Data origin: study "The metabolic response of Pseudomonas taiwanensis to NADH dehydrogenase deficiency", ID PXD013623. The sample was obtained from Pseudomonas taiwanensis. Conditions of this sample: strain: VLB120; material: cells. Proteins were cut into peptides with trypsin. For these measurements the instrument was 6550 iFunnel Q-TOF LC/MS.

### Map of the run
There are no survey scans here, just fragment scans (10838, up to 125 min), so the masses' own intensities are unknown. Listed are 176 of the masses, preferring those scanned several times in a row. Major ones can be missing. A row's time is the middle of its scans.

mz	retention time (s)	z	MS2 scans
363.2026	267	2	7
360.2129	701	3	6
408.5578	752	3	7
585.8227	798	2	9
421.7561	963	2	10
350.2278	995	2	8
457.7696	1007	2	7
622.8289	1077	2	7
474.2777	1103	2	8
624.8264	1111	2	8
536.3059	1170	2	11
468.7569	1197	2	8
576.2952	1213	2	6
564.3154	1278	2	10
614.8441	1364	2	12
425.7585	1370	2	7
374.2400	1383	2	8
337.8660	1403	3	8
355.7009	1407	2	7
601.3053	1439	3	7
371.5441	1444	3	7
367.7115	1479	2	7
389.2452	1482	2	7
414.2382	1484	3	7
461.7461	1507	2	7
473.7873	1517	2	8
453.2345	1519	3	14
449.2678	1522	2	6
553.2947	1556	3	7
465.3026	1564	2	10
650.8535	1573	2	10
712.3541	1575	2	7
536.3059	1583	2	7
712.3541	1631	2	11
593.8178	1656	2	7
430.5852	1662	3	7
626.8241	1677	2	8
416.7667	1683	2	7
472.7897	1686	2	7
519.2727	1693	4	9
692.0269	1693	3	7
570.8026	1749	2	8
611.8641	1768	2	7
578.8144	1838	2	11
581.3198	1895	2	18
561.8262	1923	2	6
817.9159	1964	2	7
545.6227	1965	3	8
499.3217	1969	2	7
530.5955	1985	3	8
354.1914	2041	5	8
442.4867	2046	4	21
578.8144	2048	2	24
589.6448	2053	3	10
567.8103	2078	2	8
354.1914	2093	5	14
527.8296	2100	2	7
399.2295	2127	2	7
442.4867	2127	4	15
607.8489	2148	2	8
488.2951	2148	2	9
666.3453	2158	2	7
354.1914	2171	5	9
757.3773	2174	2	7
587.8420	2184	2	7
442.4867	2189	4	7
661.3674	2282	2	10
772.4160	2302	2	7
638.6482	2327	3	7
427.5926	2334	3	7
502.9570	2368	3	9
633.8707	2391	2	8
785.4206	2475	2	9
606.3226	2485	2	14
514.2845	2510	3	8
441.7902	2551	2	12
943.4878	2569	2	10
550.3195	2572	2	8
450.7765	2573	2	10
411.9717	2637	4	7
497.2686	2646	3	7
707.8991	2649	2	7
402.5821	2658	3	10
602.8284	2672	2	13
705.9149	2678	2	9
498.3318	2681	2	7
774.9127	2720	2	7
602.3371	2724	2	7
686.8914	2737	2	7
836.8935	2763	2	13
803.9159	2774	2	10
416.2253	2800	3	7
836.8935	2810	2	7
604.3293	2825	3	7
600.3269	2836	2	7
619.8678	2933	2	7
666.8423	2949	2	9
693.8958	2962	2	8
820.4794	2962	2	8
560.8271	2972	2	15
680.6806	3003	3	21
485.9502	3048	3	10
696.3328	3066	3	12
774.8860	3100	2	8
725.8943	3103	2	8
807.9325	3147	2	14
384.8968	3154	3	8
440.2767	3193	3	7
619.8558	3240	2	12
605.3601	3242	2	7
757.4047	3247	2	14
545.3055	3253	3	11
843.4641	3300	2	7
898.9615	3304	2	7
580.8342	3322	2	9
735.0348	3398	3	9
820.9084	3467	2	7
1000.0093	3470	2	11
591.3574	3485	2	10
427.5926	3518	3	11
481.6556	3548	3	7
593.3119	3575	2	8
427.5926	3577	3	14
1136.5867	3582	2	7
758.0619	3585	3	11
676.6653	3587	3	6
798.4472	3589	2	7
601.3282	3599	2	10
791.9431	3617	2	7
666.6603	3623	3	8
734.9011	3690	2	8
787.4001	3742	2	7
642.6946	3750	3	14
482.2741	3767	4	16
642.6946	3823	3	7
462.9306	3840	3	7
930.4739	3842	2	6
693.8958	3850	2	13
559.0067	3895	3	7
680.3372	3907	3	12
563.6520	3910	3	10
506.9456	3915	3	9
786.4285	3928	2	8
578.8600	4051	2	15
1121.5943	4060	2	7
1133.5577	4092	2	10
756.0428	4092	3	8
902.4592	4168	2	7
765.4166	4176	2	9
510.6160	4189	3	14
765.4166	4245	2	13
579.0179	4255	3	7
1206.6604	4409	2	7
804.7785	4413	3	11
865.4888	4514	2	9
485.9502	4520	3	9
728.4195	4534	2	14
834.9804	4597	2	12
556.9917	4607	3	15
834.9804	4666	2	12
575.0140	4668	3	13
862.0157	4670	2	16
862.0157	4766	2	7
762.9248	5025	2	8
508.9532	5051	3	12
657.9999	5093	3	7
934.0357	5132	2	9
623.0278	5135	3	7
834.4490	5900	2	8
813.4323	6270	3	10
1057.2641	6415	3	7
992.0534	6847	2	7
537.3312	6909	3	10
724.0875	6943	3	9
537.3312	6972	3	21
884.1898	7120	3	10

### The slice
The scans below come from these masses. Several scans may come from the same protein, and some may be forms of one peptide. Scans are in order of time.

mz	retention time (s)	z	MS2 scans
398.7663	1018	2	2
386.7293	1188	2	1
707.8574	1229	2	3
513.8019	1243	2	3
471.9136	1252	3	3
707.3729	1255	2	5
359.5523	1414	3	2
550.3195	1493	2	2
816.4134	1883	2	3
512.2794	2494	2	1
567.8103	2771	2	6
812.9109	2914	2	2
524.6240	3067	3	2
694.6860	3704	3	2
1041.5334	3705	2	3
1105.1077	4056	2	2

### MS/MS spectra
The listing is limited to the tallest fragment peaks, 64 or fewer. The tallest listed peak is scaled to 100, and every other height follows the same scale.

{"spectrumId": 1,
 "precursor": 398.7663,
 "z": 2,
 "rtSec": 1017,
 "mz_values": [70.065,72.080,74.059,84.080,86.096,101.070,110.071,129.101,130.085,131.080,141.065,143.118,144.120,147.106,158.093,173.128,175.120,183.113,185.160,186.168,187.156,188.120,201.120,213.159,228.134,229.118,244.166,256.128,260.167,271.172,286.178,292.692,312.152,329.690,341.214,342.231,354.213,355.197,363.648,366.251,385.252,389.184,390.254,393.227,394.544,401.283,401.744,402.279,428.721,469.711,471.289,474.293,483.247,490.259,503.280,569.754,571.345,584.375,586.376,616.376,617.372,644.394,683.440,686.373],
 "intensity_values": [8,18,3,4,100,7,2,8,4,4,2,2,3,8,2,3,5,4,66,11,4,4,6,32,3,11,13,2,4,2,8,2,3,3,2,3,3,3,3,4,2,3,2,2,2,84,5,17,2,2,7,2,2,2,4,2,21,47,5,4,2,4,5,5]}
Potential peptides:
1. LVLVQPK, 85%
Source protein: tRNA (cytidine/uridine-2'-O-)-methyltransferase TrmJ (trmJ, A0ABR6V4B5)
Assigned peaks: 244.166 [y2], 471.289 [y4], 584.375 [y5], 292.692 [y5^2+], 683.440 [y6], 342.231 [y6^2+], 213.159 [b2], 129.101 [y1-H2O], 130.085 [y1-NH3], 354.213 [y3-H2O], 355.197 [y3-NH3], 390.254 [parent-NH3^2+], 341.214 [internal-LVQ], 70.065 [P immonium], 72.080 [V immonium], 84.080 [K-NH3 immonium], 86.096 [L/I immonium], 101.070 [Q immonium]

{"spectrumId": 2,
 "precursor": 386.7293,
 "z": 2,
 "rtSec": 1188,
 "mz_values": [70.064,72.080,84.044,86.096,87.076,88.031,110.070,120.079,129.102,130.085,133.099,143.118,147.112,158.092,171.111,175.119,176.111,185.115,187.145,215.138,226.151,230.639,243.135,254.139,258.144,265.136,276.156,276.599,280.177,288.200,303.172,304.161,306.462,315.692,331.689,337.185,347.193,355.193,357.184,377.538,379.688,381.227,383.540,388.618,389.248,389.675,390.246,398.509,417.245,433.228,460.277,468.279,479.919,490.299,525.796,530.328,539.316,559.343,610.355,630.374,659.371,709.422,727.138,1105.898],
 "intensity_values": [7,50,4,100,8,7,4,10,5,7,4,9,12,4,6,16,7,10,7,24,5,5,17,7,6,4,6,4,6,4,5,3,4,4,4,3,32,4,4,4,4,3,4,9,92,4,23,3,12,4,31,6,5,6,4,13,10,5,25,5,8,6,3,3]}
Potential peptides: unidentified

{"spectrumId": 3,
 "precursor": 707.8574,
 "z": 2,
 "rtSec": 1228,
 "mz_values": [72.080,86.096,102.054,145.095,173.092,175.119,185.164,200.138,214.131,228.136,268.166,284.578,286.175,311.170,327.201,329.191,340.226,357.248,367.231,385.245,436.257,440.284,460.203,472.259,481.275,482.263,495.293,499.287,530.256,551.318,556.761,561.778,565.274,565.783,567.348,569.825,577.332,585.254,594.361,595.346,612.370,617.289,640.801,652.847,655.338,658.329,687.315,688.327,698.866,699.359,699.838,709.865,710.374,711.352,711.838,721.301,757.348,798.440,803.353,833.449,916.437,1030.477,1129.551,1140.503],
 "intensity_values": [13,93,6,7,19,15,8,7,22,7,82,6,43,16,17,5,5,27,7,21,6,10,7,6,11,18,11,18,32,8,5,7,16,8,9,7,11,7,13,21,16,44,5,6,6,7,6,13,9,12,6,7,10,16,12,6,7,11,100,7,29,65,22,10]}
Potential peptides:
1. ATIVNLN(+0.98)ASPEER, 99%
Source protein: Small ribosomal subunit protein uS14 (rpsN, A0ABR6VDG1)
Assigned peaks: 175.119 [y1], 530.256 [y4], 617.289 [y5], 688.327 [y6], 803.353 [y7], 916.437 [y8], 1030.477 [y9], 1129.551 [y10], 565.274 [y10^2+], 173.092 [b2], 286.175 [b3], 385.245 [b4], 499.287 [b5], 612.370 [b6], 798.440 [b8], 556.761 [y10-NH3^2+], 268.166 [b3-H2O], 367.231 [b4-H2O], 481.275 [b5-H2O], 482.263 [b5-NH3], 594.361 [b6-H2O], 595.346 [b6-NH3], 710.374 [b7-NH3], 145.095 [a2], 357.248 [a4], 200.138 [internal-NL-CO], 228.136 [internal-NL], 327.201 [internal-IVN], 440.284 [internal-IVNL], 72.080 [V immonium], 86.096 [L/I immonium], 102.054 [E immonium]

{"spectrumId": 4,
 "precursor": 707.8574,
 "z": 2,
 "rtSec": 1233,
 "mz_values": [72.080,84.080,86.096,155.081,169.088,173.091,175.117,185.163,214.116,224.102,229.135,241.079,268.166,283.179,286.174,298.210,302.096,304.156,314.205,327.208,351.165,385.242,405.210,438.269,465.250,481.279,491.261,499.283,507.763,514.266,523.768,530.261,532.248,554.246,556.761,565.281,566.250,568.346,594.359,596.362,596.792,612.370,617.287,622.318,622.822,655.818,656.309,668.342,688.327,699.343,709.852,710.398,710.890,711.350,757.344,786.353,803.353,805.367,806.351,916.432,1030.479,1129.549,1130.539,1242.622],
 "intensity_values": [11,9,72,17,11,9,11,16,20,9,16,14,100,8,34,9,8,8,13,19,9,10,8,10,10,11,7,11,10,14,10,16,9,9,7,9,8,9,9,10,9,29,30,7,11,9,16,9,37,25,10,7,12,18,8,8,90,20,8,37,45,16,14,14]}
The same precursor as scan 3 and at about the same time. Recurring here: that scan's y4, y5, y6, y7, y8, y9, y10 and y10^2+.
Potential peptides:
1. ATIVNLN(+0.98)ASPEER, 99%
Source protein: Small ribosomal subunit protein uS14 (rpsN, A0ABR6VDG1)
Assigned peaks: 175.117 [y1], 304.156 [y2], 530.261 [y4], 617.287 [y5], 688.327 [y6], 803.353 [y7], 916.432 [y8], 1030.479 [y9], 1129.549 [y10], 565.281 [y10^2+], 1242.622 [y11], 173.091 [b2], 286.174 [b3], 385.242 [b4], 499.283 [b5], 612.370 [b6], 556.761 [y10-NH3^2+], 155.081 [b2-H2O], 268.166 [b3-H2O], 481.279 [b5-H2O], 594.359 [b6-H2O], 699.343 [parent-NH3^2+], 214.116 [internal-VN], 314.205 [internal-TIV], 72.080 [V immonium], 86.096 [L/I immonium]

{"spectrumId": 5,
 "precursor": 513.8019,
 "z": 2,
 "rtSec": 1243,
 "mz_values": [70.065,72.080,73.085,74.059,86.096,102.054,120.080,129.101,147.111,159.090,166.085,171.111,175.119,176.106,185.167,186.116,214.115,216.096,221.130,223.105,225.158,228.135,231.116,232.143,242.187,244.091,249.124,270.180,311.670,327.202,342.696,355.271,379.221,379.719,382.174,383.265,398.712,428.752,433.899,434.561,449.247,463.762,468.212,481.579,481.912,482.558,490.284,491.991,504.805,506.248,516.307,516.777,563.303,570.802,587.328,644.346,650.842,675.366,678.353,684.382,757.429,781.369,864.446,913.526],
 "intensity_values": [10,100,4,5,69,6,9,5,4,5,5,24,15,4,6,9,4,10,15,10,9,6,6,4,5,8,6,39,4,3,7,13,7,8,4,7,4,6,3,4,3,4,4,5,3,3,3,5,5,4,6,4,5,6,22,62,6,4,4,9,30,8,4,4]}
Potential peptides:
1. IGVIGGGQLGR, 99%
Source protein: N5-carboxyaminoimidazole ribonucleotide synthase (purK, A0A7L9GJ74)
Assigned peaks: 175.119 [y1], 232.143 [y2], 587.328 [y6], 644.346 [y7], 757.429 [y8], 379.221 [y8^2+], 428.752 [y9^2+], 913.526 [y10], 171.111 [b2], 270.180 [b3], 383.265 [b4], 242.187 [a3], 355.271 [a4], 504.805 [parent-H2O^2+], 228.135 [internal-IGG], 327.202 [internal-GVIG], 72.080 [V immonium], 86.096 [L/I immonium]

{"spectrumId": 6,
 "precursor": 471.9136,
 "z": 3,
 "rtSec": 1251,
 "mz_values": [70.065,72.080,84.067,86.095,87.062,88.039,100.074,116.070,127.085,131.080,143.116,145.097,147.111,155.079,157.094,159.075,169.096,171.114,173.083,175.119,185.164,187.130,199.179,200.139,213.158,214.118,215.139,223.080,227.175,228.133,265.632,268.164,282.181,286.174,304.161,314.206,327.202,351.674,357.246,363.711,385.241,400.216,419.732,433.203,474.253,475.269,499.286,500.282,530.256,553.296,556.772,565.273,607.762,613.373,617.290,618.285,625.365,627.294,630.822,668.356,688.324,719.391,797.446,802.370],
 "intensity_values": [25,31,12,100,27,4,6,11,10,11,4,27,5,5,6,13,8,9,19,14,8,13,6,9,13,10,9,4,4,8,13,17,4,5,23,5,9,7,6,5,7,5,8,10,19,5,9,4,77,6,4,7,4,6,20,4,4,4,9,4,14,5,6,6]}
Compared with scan 3, the neutral mass is about 0.98 Da lighter. Shared peaks include that scan's b3, b4, b5, y1, y4, y5 and y6. Moved by the same mass: scan 3's b8 to 797.446, y7 to 802.370.
Potential peptides:
1. ATIVNLNASPEER, 99%
Source protein: Small ribosomal subunit protein uS14 (rpsN, A0ABR6VDG1)
Assigned peaks: 175.119 [y1], 304.161 [y2], 433.203 [y3], 530.256 [y4], 265.632 [y4^2+], 617.290 [y5], 688.324 [y6], 802.370 [y7], 286.174 [b3], 385.241 [b4], 499.286 [b5], 797.446 [b8], 155.079 [b2-H2O], 268.164 [b3-H2O], 145.097 [a2], 357.246 [a4], 131.080 [internal-AS-CO], 159.075 [internal-AS], 185.164 [internal-IV-CO], 200.139 [internal-NL-CO], 213.158 [internal-IV], 214.118 [internal-VN], 215.139 [internal-TI], 228.133 [internal-NL], 314.206 [internal-TIV], 327.202 [internal-IVN], 70.065 [P immonium], 72.080 [V immonium], 86.095 [L/I immonium]

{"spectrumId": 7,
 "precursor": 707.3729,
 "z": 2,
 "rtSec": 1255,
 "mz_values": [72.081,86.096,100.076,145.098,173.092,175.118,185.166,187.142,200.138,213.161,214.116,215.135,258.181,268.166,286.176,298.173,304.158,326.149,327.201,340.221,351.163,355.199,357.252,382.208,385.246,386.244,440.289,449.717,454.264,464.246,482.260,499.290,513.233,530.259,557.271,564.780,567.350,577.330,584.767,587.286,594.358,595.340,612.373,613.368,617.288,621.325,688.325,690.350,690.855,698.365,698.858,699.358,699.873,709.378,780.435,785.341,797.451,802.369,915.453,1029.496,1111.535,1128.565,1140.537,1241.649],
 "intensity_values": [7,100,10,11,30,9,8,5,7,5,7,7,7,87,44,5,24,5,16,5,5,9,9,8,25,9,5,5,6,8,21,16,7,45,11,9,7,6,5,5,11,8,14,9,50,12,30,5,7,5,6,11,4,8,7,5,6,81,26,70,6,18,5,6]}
Same neutral mass as scan 6, in a different charge state and at about the same time. The peaks in common include scan 6's b5, b8, y1, y2, y4, y5, y6 and y7.
Potential peptides:
1. ATIVNLNASPEER, 90%
Source protein: Small ribosomal subunit protein uS14 (rpsN, A0ABR6VDG1)
Assigned peaks: 175.118 [y1], 304.158 [y2], 530.259 [y4], 617.288 [y5], 688.325 [y6], 802.369 [y7], 915.453 [y8], 1029.496 [y9], 1128.565 [y10], 1241.649 [y11], 621.325 [y11^2+], 173.092 [b2], 286.176 [b3], 385.246 [b4], 499.290 [b5], 612.373 [b6], 797.451 [b8], 513.233 [y4-NH3], 785.341 [y7-NH3], 449.717 [y8-NH3^2+], 1111.535 [y10-NH3], 268.166 [b3-H2O], 482.260 [b5-NH3], 594.358 [b6-H2O], 595.340 [b6-NH3], 145.098 [a2], 258.181 [a3], 357.252 [a4], 698.365 [parent-H2O^2+], 698.858 [parent-NH3^2+], 185.166 [internal-IV-CO], 213.161 [internal-IV], 327.201 [internal-IVN], 440.289 [internal-IVNL], 72.081 [V immonium], 86.096 [L/I immonium]

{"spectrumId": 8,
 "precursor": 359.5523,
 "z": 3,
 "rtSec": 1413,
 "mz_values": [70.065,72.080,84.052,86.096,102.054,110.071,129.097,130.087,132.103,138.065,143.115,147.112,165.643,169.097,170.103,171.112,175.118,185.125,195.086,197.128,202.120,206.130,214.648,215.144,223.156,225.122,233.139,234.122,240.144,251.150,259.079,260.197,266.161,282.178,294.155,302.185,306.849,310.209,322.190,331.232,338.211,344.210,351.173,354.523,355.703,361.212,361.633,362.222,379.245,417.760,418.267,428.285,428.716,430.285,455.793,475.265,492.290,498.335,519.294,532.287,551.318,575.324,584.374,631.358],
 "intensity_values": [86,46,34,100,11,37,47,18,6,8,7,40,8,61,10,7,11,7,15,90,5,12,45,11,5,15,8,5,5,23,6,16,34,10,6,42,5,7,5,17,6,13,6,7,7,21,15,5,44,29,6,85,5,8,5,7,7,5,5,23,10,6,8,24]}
Potential peptides:
1. EILHGVPAIK, 99%
Source protein: Transcription antitermination protein NusB (nusB, A0ABR6VD75)
Assigned peaks: 147.112 [y1], 260.197 [y2], 331.232 [y3], 428.285 [y4], 214.648 [y4^2+], 584.374 [y6], 417.760 [y8^2+], 130.087 [y1-NH3], 206.130 [y4-NH3^2+], 225.122 [b2-H2O], 475.265 [b4-H2O], 532.287 [b5-H2O], 631.358 [b6-H2O], 102.054 [a1], 169.097 [internal-PA], 195.086 [internal-HG], 197.128 [internal-VP], 223.156 [internal-LH-CO], 251.150 [internal-LH], 282.178 [internal-PAI], 294.155 [internal-HGV], 70.065 [P immonium], 72.080 [V immonium], 86.096 [L/I immonium], 110.071 [H immonium]

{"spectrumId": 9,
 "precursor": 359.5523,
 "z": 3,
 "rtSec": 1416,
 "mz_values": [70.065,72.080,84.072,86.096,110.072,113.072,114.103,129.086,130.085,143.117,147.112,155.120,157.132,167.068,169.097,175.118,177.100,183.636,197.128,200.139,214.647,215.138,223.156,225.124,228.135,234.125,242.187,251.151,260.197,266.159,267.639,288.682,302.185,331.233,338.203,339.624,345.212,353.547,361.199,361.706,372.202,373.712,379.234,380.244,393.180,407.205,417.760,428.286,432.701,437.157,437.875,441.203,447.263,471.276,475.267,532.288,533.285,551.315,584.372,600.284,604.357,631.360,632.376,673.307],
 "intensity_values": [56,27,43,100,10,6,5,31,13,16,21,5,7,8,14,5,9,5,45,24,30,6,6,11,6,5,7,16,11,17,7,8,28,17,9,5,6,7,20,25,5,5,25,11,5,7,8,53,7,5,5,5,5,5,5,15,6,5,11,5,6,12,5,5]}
Same precursor as scan 8 and at about the same time. Shared peaks include that scan's y1, y2, y3, y4, y4^2+, y6 and y8^2+.
Potential peptides:
1. EILHGVPAIK, 99%
Source protein: Transcription antitermination protein NusB (nusB, A0ABR6VD75)
Assigned peaks: 147.112 [y1], 260.197 [y2], 331.233 [y3], 428.286 [y4], 214.647 [y4^2+], 584.372 [y6], 417.760 [y8^2+], 373.712 [b7^2+], 130.085 [y1-NH3], 242.187 [y2-H2O], 225.124 [b2-H2O], 338.203 [b3-H2O], 475.267 [b4-H2O], 532.288 [b5-H2O], 631.360 [b6-H2O], 215.138 [a2], 353.547 [parent-H2O^3+], 169.097 [internal-PA], 197.128 [internal-VP], 223.156 [internal-LH-CO], 251.151 [internal-LH], 70.065 [P immonium], 72.080 [V immonium], 86.096 [L/I immonium], 110.072 [H immonium]

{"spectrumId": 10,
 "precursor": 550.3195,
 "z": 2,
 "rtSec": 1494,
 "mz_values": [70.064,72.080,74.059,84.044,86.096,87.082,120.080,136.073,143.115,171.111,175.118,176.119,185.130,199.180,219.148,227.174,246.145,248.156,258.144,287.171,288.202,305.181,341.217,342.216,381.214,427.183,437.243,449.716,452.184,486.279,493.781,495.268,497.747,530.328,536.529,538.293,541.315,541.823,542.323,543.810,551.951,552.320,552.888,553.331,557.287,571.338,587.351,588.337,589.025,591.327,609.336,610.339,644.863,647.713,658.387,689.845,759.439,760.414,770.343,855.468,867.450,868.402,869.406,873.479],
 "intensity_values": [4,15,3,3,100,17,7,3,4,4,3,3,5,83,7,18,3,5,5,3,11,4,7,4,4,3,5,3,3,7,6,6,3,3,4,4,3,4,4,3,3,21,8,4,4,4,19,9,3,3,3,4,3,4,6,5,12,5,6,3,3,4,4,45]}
Potential peptides:
1. IINTAGEILR, 90%
Source protein: HTH-type transcriptional regulator CysB (cysB, A0A7L9GA89)
Assigned peaks: 175.118 [y1], 288.202 [y2], 530.328 [y4], 587.351 [y5], 658.387 [y6], 759.439 [y7], 873.479 [y8], 437.243 [y8^2+], 493.781 [y9^2+], 227.174 [b2], 341.217 [b3], 855.468 [y8-H2O], 552.320 [b6-H2O], 199.180 [a2], 541.315 [parent-H2O^2+], 74.059 [T immonium], 84.044 [E-H2O immonium], 86.096 [L/I immonium]

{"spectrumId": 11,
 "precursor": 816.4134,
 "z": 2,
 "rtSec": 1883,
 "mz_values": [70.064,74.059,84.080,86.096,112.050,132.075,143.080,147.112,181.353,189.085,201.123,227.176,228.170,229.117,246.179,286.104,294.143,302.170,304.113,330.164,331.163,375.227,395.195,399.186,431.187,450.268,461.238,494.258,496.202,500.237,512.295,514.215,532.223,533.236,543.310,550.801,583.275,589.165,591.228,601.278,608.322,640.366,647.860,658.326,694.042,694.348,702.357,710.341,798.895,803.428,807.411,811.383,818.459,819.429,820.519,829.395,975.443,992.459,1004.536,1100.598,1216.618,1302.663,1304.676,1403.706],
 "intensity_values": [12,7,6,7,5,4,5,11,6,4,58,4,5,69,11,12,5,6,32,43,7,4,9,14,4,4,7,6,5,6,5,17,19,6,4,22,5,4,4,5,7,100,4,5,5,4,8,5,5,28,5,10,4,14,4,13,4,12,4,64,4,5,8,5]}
Potential peptides:
1. DITSDPSIYPPAEVK, 90%
Source protein: Polyamine ABC transporter substrate-binding protein (HU747_15665, A0ABR6V937)
Assigned peaks: 147.112 [y1], 246.179 [y2], 375.227 [y3], 543.310 [y5], 640.366 [y6], 803.428 [y7], 1100.598 [y10], 550.801 [y10^2+], 608.322 [y11^2+], 1302.663 [y12], 1403.706 [y13], 702.357 [y13^2+], 229.117 [b2], 330.164 [b3], 532.223 [b5], 829.395 [b8], 992.459 [b9], 228.170 [y2-H2O], 399.186 [b4-H2O], 514.215 [b5-H2O], 811.383 [b8-H2O], 201.123 [a2], 302.170 [a3], 807.411 [parent-H2O^2+], 189.085 [internal-TS], 286.104 [internal-TSD-H2O], 304.113 [internal-TSD], 395.195 [internal-PPAE], 461.238 [internal-PSIY], 494.258 [internal-PPAEV], 70.064 [P immonium], 74.059 [T immonium], 84.080 [K-NH3 immonium], 86.096 [L/I immonium]

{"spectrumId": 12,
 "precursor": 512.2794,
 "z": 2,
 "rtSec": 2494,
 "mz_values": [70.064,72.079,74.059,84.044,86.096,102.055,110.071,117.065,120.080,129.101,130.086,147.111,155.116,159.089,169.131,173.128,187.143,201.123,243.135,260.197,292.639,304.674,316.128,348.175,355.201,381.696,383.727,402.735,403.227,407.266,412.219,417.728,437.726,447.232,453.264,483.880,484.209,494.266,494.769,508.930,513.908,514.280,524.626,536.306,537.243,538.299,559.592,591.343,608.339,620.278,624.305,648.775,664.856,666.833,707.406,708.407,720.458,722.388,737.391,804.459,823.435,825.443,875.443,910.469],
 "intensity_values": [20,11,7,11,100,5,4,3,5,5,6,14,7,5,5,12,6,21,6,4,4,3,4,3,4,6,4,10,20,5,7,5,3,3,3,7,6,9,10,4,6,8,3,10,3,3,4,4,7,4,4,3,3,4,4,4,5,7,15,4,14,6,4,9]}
Potential peptides:
1. LSTWEFIK, 99%
Source protein: Transcription antitermination protein NusB (nusB, A0ABR6VD75)
Assigned peaks: 147.111 [y1], 260.197 [y2], 407.266 [y3], 536.306 [y4], 722.388 [y5], 823.435 [y6], 412.219 [y6^2+], 910.469 [y7], 201.123 [b2], 129.101 [y1-H2O], 130.086 [y1-NH3], 173.128 [a2], 316.128 [internal-WE], 74.059 [T immonium], 84.044 [E-H2O immonium], 86.096 [L/I immonium], 102.055 [E immonium], 120.080 [F immonium], 159.089 [W immonium]

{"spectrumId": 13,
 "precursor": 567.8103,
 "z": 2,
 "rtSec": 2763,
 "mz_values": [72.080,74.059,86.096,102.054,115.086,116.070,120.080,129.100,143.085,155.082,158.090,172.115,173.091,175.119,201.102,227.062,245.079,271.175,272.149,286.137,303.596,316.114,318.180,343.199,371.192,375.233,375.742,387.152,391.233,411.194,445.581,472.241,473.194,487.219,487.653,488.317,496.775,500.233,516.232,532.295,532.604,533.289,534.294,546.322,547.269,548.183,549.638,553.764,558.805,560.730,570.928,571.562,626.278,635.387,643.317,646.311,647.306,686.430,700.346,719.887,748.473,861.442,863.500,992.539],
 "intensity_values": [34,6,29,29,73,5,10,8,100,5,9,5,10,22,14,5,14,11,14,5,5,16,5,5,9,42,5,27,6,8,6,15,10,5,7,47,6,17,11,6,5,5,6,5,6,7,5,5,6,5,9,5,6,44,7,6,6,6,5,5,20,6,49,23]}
Potential peptides:
1. AAEDLFLSIR, 99%
Source protein: Polyamine ABC transporter substrate-binding protein (HU747_15665, A0ABR6V937)
Assigned peaks: 175.119 [y1], 375.233 [y3], 488.317 [y4], 635.387 [y5], 748.473 [y6], 863.500 [y7], 992.539 [y8], 496.775 [y8^2+], 532.295 [y9^2+], 387.152 [b4], 500.233 [b5], 647.306 [b6], 158.090 [y1-NH3], 271.175 [y2-NH3], 115.086 [a2], 472.241 [a5], 558.805 [parent-H2O^2+], 245.079 [internal-ED], 316.114 [internal-AED], 86.096 [L/I immonium], 102.054 [E immonium], 120.080 [F immonium]

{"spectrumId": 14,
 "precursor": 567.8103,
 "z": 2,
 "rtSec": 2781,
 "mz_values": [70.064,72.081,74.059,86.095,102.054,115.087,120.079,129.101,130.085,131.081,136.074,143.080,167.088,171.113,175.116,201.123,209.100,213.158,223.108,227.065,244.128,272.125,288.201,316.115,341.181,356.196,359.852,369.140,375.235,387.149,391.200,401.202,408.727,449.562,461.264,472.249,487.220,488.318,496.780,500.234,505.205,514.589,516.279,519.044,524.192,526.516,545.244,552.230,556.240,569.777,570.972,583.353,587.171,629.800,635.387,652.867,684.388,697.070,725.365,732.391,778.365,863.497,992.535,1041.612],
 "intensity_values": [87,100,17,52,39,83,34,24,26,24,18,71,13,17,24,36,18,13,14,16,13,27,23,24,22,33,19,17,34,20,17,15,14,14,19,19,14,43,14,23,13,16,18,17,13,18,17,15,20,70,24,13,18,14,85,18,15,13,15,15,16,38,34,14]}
Same precursor as scan 13 and at about the same time. Shared peaks include scan 13's b5, y1, y3, y4, y5, y7, y8 and y8^2+.
Potential peptides:
1. AAEDLFLSIR, 99%
Source protein: Polyamine ABC transporter substrate-binding protein (HU747_15665, A0ABR6V937)
Assigned peaks: 175.116 [y1], 288.201 [y2], 375.235 [y3], 488.318 [y4], 635.387 [y5], 863.497 [y7], 992.535 [y8], 496.780 [y8^2+], 143.080 [b2], 272.125 [b3], 387.149 [b4], 500.234 [b5], 369.140 [b4-H2O], 115.087 [a2], 244.128 [a3], 316.115 [internal-AED], 86.095 [L/I immonium], 102.054 [E immonium], 120.079 [F immonium]

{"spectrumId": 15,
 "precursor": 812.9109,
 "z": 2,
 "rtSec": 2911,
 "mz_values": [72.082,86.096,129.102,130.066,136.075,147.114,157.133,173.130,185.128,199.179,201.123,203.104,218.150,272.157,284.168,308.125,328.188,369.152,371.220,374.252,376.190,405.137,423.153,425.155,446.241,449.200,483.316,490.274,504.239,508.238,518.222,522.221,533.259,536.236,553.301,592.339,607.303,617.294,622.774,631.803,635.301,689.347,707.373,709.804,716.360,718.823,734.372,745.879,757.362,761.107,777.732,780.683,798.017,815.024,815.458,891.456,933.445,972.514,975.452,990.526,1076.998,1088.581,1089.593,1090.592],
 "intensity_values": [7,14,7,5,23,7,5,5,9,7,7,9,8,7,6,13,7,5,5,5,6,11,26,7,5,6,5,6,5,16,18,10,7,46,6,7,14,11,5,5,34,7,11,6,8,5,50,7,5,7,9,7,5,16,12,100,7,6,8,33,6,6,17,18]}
Potential peptides:
1. SGYDIVVPSN(+0.98)NFLAK, 80%
2. SGYDIVVPSNN(+0.98)FLAK, 15%
Source protein: Polyamine ABC transporter substrate-binding protein (HU747_15665, A0ABR6V937)
Assigned peaks, assuming the first: 147.114 [y1], 218.150 [y2], 707.373 [y6], 891.456 [y8], 990.526 [y9], 1089.593 [y10], 308.125 [b3], 423.153 [b4], 536.236 [b5], 635.301 [b6], 734.372 [b7], 129.102 [y1-H2O], 201.123 [y2-NH3], 972.514 [y9-H2O], 405.137 [b4-H2O], 518.222 [b5-H2O], 617.294 [b6-H2O], 716.360 [b7-H2O], 508.238 [a5], 157.133 [internal-LA-CO], 185.128 [internal-LA], 328.188 [internal-DIV], 446.241 [internal-NFLA], 449.200 [internal-GYDI], 72.082 [V immonium], 86.096 [L/I immonium], 136.075 [Y immonium], 1090.592 [y10 iso1]

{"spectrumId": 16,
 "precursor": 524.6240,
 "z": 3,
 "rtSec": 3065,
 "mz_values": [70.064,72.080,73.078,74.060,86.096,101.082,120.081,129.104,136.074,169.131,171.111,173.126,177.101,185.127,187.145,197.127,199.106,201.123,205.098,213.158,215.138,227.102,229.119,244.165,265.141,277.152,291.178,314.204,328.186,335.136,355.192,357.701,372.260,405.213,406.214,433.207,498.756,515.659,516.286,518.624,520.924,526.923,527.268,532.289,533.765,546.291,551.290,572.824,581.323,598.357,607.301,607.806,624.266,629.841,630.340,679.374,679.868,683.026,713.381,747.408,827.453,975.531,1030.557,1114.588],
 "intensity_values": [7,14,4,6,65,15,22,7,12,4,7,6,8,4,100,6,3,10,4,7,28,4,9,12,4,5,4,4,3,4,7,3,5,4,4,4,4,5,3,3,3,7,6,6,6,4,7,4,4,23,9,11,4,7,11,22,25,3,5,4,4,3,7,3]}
Potential peptides:
1. TLVDIGFLDPEKPK, 99%
Source protein: tRNA (cytidine/uridine-2'-O-)-methyltransferase TrmJ (trmJ, A0ABR6V4B5)
Assigned peaks: 74.060 [y1^2+], 244.165 [y2], 372.260 [y3], 598.357 [y5], 713.381 [y6], 1030.557 [y9], 629.841 [y11^2+], 679.374 [y12^2+], 215.138 [b2], 314.204 [b3], 197.127 [b2-H2O], 581.323 [b6-H2O], 187.145 [a2], 518.624 [parent-H2O^3+], 171.111 [internal-IG], 177.101 [internal-GF-CO], 199.106 [internal-PE-CO], 201.123 [internal-DI-CO], 205.098 [internal-GF], 213.158 [internal-LV], 227.102 [internal-PE], 229.119 [internal-DI], 328.186 [internal-LVD], 433.207 [internal-DIGF], 70.064 [P immonium], 72.080 [V immonium], 86.096 [L/I immonium], 120.081 [F immonium]

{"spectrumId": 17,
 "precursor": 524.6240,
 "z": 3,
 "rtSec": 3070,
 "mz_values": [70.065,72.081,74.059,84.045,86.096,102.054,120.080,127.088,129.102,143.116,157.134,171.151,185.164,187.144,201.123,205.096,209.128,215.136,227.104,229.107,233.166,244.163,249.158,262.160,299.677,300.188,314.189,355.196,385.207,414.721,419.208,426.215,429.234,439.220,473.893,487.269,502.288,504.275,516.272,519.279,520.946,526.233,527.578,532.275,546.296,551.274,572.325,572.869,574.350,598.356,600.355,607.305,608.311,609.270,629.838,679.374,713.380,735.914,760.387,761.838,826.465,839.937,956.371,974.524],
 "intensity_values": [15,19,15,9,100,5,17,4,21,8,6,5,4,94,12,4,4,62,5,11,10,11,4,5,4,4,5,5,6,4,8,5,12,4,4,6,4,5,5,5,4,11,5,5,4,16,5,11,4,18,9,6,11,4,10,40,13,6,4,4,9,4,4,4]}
Same precursor as scan 16 and at about the same time. Shared peaks include scan 16's b2, y1^2+, y2, y5, y6, y11^2+ and y12^2+.
Potential peptides:
1. TLVDIGFLDPEKPK, 99%
Source protein: tRNA (cytidine/uridine-2'-O-)-methyltransferase TrmJ (trmJ, A0ABR6V4B5)
Assigned peaks: 74.059 [y1^2+], 244.163 [y2], 598.356 [y5], 299.677 [y5^2+], 713.380 [y6], 826.465 [y7], 487.269 [y8^2+], 572.325 [y10^2+], 629.838 [y11^2+], 679.374 [y12^2+], 735.914 [y13^2+], 215.136 [b2], 429.234 [b4], 974.524 [b9], 129.102 [y1-H2O], 187.144 [a2], 205.096 [internal-GF], 227.104 [internal-PE], 355.196 [internal-PEK], 385.207 [internal-VDIG], 70.065 [P immonium], 72.081 [V immonium], 84.045 [E-H2O immonium], 86.096 [L/I immonium], 102.054 [E immonium], 120.080 [F immonium]

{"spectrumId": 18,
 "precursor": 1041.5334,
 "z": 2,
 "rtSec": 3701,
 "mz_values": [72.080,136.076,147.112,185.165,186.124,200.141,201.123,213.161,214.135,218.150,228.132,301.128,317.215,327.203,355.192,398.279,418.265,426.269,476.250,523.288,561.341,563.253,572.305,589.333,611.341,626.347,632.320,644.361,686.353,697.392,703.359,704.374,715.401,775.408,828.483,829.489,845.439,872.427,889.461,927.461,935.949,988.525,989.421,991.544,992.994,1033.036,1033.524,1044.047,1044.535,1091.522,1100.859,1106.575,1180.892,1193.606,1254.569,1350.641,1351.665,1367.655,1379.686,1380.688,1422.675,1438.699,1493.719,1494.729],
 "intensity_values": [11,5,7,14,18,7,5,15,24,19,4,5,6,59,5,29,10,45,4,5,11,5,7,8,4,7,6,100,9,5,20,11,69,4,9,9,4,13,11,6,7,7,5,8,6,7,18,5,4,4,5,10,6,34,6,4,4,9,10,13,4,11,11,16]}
Potential peptides:
1. VLNVYNWSDYIAPETVAK, 90%
Source protein: Polyamine ABC transporter substrate-binding protein (HU747_15665, A0ABR6V937)
Assigned peaks: 147.112 [y1], 218.150 [y2], 317.215 [y3], 418.265 [y4], 644.361 [y6], 715.401 [y7], 828.483 [y8], 991.544 [y9], 1106.575 [y10], 1193.606 [y11], 1379.686 [y12], 1493.719 [y13], 213.161 [b2], 327.203 [b3], 426.269 [b4], 589.333 [b5], 889.461 [b7], 1091.522 [b9], 1254.569 [b10], 1367.655 [b11], 1438.699 [b12], 200.141 [y2-H2O], 201.123 [y2-NH3], 626.347 [y6-H2O], 697.392 [y7-H2O], 572.305 [b5-NH3], 686.353 [b6-NH3], 872.427 [b7-NH3], 1350.641 [b11-NH3], 185.165 [a2], 398.279 [a4], 561.341 [a5], 228.132 [internal-LN], 301.128 [internal-NW], 72.080 [V immonium], 136.076 [Y immonium], 1380.688 [y12 iso1], 1494.729 [y13 iso1]

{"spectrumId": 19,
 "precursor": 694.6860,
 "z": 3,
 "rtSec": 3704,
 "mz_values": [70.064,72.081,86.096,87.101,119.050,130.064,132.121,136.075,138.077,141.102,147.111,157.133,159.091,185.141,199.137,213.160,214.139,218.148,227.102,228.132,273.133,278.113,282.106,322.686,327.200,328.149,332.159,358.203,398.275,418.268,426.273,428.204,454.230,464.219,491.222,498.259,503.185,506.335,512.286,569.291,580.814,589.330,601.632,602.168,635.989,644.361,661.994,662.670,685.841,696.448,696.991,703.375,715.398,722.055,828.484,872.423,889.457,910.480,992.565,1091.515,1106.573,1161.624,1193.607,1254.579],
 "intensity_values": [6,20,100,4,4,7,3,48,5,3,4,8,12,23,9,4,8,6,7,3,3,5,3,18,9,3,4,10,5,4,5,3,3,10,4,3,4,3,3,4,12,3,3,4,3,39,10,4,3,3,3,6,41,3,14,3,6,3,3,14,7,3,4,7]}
Same neutral mass as scan 18, at another charge and at about the same time. The peaks in common include that scan's y1, y2, y4, y6, y7, y8, y10 and y11.
Potential peptides:
1. VLNVYNWSDYIAPETVAK, 90%
2. VLNVYNWSDYIAPDTIAK, 5%
Source protein: Polyamine ABC transporter substrate-binding protein (HU747_15665, A0ABR6V937)
Assigned peaks, assuming the first: 147.111 [y1], 218.148 [y2], 418.268 [y4], 644.361 [y6], 322.686 [y6^2+], 715.398 [y7], 358.203 [y7^2+], 828.484 [y8], 1106.573 [y10], 1193.607 [y11], 213.160 [b2], 327.200 [b3], 426.273 [b4], 589.330 [b5], 703.375 [b6], 889.457 [b7], 1091.515 [b9], 1254.579 [b10], 872.423 [b7-NH3], 398.275 [a4], 227.102 [internal-PE], 278.113 [internal-YN], 328.149 [internal-PET], 491.222 [internal-NVYN], 498.259 [internal-PETVA], 503.185 [internal-NWSD], 70.064 [P immonium], 72.081 [V immonium], 86.096 [L/I immonium], 136.075 [Y immonium], 159.091 [W immonium], 87.101 [L/I immonium iso1]

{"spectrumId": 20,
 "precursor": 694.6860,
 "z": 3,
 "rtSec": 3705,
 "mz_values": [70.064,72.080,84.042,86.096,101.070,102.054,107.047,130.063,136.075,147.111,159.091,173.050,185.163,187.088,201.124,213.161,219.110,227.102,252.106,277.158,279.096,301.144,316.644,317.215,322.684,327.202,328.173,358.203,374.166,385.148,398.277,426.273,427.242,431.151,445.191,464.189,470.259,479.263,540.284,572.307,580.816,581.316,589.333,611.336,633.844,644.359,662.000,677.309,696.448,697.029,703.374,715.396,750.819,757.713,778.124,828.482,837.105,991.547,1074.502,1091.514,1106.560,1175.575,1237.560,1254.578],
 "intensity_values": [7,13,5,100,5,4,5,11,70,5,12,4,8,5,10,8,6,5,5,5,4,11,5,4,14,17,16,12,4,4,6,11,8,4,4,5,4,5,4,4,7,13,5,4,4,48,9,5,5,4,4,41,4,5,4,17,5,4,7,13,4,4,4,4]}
The same precursor as scan 19 and at about the same time. Shared peaks include scan 19's b10, y1, y6, y6^2+, y7, y7^2+, y8 and y10.
Potential peptides:
1. VLNVYNWSDYIAPETVAK, 85%
2. VLNVYNWSDYIAPDTIAK, 10%
Source protein: Polyamine ABC transporter substrate-binding protein (HU747_15665, A0ABR6V937)
Assigned peaks, assuming the first: 147.111 [y1], 317.215 [y3], 644.359 [y6], 322.684 [y6^2+], 715.396 [y7], 358.203 [y7^2+], 828.482 [y8], 991.547 [y9], 1106.560 [y10], 213.161 [b2], 327.202 [b3], 426.273 [b4], 589.333 [b5], 703.374 [b6], 1091.514 [b9], 1254.578 [b10], 201.124 [y2-NH3], 1175.575 [y11-H2O], 572.307 [b5-NH3], 1074.502 [b9-NH3], 1237.560 [b10-NH3], 185.163 [a2], 398.277 [a4], 227.102 [internal-PE], 279.096 [internal-DY], 464.189 [internal-YNW], 70.064 [P immonium], 72.080 [V immonium], 86.096 [L/I immonium], 102.054 [E immonium], 136.075 [Y immonium], 159.091 [W immonium]

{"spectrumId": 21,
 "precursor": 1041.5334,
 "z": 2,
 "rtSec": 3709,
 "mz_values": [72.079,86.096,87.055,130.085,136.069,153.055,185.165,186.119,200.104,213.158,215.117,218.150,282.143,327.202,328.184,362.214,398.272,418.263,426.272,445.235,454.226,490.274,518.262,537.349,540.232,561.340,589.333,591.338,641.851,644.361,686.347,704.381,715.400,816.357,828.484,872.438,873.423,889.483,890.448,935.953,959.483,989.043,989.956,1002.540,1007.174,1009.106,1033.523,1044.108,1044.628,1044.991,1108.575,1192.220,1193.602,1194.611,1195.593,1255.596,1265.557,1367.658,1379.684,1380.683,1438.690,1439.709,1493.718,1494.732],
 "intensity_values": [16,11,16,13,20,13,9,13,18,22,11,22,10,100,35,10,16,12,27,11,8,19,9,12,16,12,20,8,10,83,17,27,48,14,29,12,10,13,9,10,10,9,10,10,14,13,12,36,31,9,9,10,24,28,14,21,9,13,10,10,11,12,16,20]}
The same precursor as scan 18 and at about the same time. Shared peaks include scan 18's y2, y4, y6, y7, y8, y11, y12 and y13.
Potential peptides:
1. VLNVYNWSDYIAPETVAK, 85%
Source protein: Polyamine ABC transporter substrate-binding protein (HU747_15665, A0ABR6V937)
Assigned peaks: 218.150 [y2], 418.263 [y4], 644.361 [y6], 715.400 [y7], 828.484 [y8], 1193.602 [y11], 1379.684 [y12], 1493.718 [y13], 213.158 [b2], 327.202 [b3], 426.272 [b4], 589.333 [b5], 1367.658 [b11], 1438.690 [b12], 130.085 [y1-NH3], 686.347 [b6-NH3], 872.438 [b7-NH3], 185.165 [a2], 561.340 [a5], 72.079 [V immonium], 86.096 [L/I immonium], 87.055 [N immonium], 1194.611 [y11 iso1], 1380.683 [y12 iso1], 1494.732 [y13 iso1]

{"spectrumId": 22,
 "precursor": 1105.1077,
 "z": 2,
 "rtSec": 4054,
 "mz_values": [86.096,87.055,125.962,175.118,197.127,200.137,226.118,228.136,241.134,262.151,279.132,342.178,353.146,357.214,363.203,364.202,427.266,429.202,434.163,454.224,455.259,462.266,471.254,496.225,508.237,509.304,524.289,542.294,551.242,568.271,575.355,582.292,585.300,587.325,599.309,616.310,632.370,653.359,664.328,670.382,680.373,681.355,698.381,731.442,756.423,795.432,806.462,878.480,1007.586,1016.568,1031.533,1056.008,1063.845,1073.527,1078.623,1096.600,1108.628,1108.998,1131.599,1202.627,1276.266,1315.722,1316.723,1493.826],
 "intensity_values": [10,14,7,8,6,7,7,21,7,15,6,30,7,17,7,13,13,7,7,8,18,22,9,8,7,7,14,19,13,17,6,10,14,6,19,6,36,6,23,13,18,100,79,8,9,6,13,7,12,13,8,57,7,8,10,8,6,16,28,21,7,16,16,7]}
Potential peptides: no peptide assigned

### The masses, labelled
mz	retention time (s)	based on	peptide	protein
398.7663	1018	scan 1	LVLVQPK	trmJ
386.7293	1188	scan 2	no label	-
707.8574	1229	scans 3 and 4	ATIVNLN(+0.98)ASPEER	rpsN
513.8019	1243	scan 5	IGVIGGGQLGR	purK
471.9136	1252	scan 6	ATIVNLNASPEER	rpsN
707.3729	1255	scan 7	ATIVNLNASPEER	rpsN
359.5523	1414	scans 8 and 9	EILHGVPAIK	nusB
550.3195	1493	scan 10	IINTAGEILR	cysB
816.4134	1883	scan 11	DITSDPSIYPPAEVK	Polyamine ABC transporter substrate-binding protein (A0ABR6V937)
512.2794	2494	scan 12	LSTWEFIK	nusB
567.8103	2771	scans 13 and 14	AAEDLFLSIR	Polyamine ABC transporter substrate-binding protein (A0ABR6V937)
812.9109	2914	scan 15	SGYDIVVPSN(+0.98)NFLAK (site uncertain)	Polyamine ABC transporter substrate-binding protein (A0ABR6V937)
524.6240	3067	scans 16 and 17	TLVDIGFLDPEKPK	trmJ
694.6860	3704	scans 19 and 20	VLNVYNWSDYIAPETVAK	Polyamine ABC transporter substrate-binding protein (A0ABR6V937)
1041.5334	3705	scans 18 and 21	VLNVYNWSDYIAPETVAK	Polyamine ABC transporter substrate-binding protein (A0ABR6V937)
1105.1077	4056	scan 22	no label	-

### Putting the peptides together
- Scans 1, 16 and 17: 2 peptides of tRNA (cytidine/uridine-2'-O-)-methyltransferase TrmJ (trmJ, A0ABR6V4B5). These scans cover residues 33-39 and 200-213 of its 256 residues.
- Scans 8, 9 and 12: 2 peptides of Transcription antitermination protein NusB (nusB, A0ABR6VD75). These scans cover residues 72-81 and 109-116 of its 166 residues.
- Scans 11, 13, 14, 15, 18, 19, 20 and 21: 4 peptides of Polyamine ABC transporter substrate-binding protein (HU747_15665, A0ABR6V937). These scans cover residues 27-44, 73-87, 204-213 and 323-337 of its 365 residues.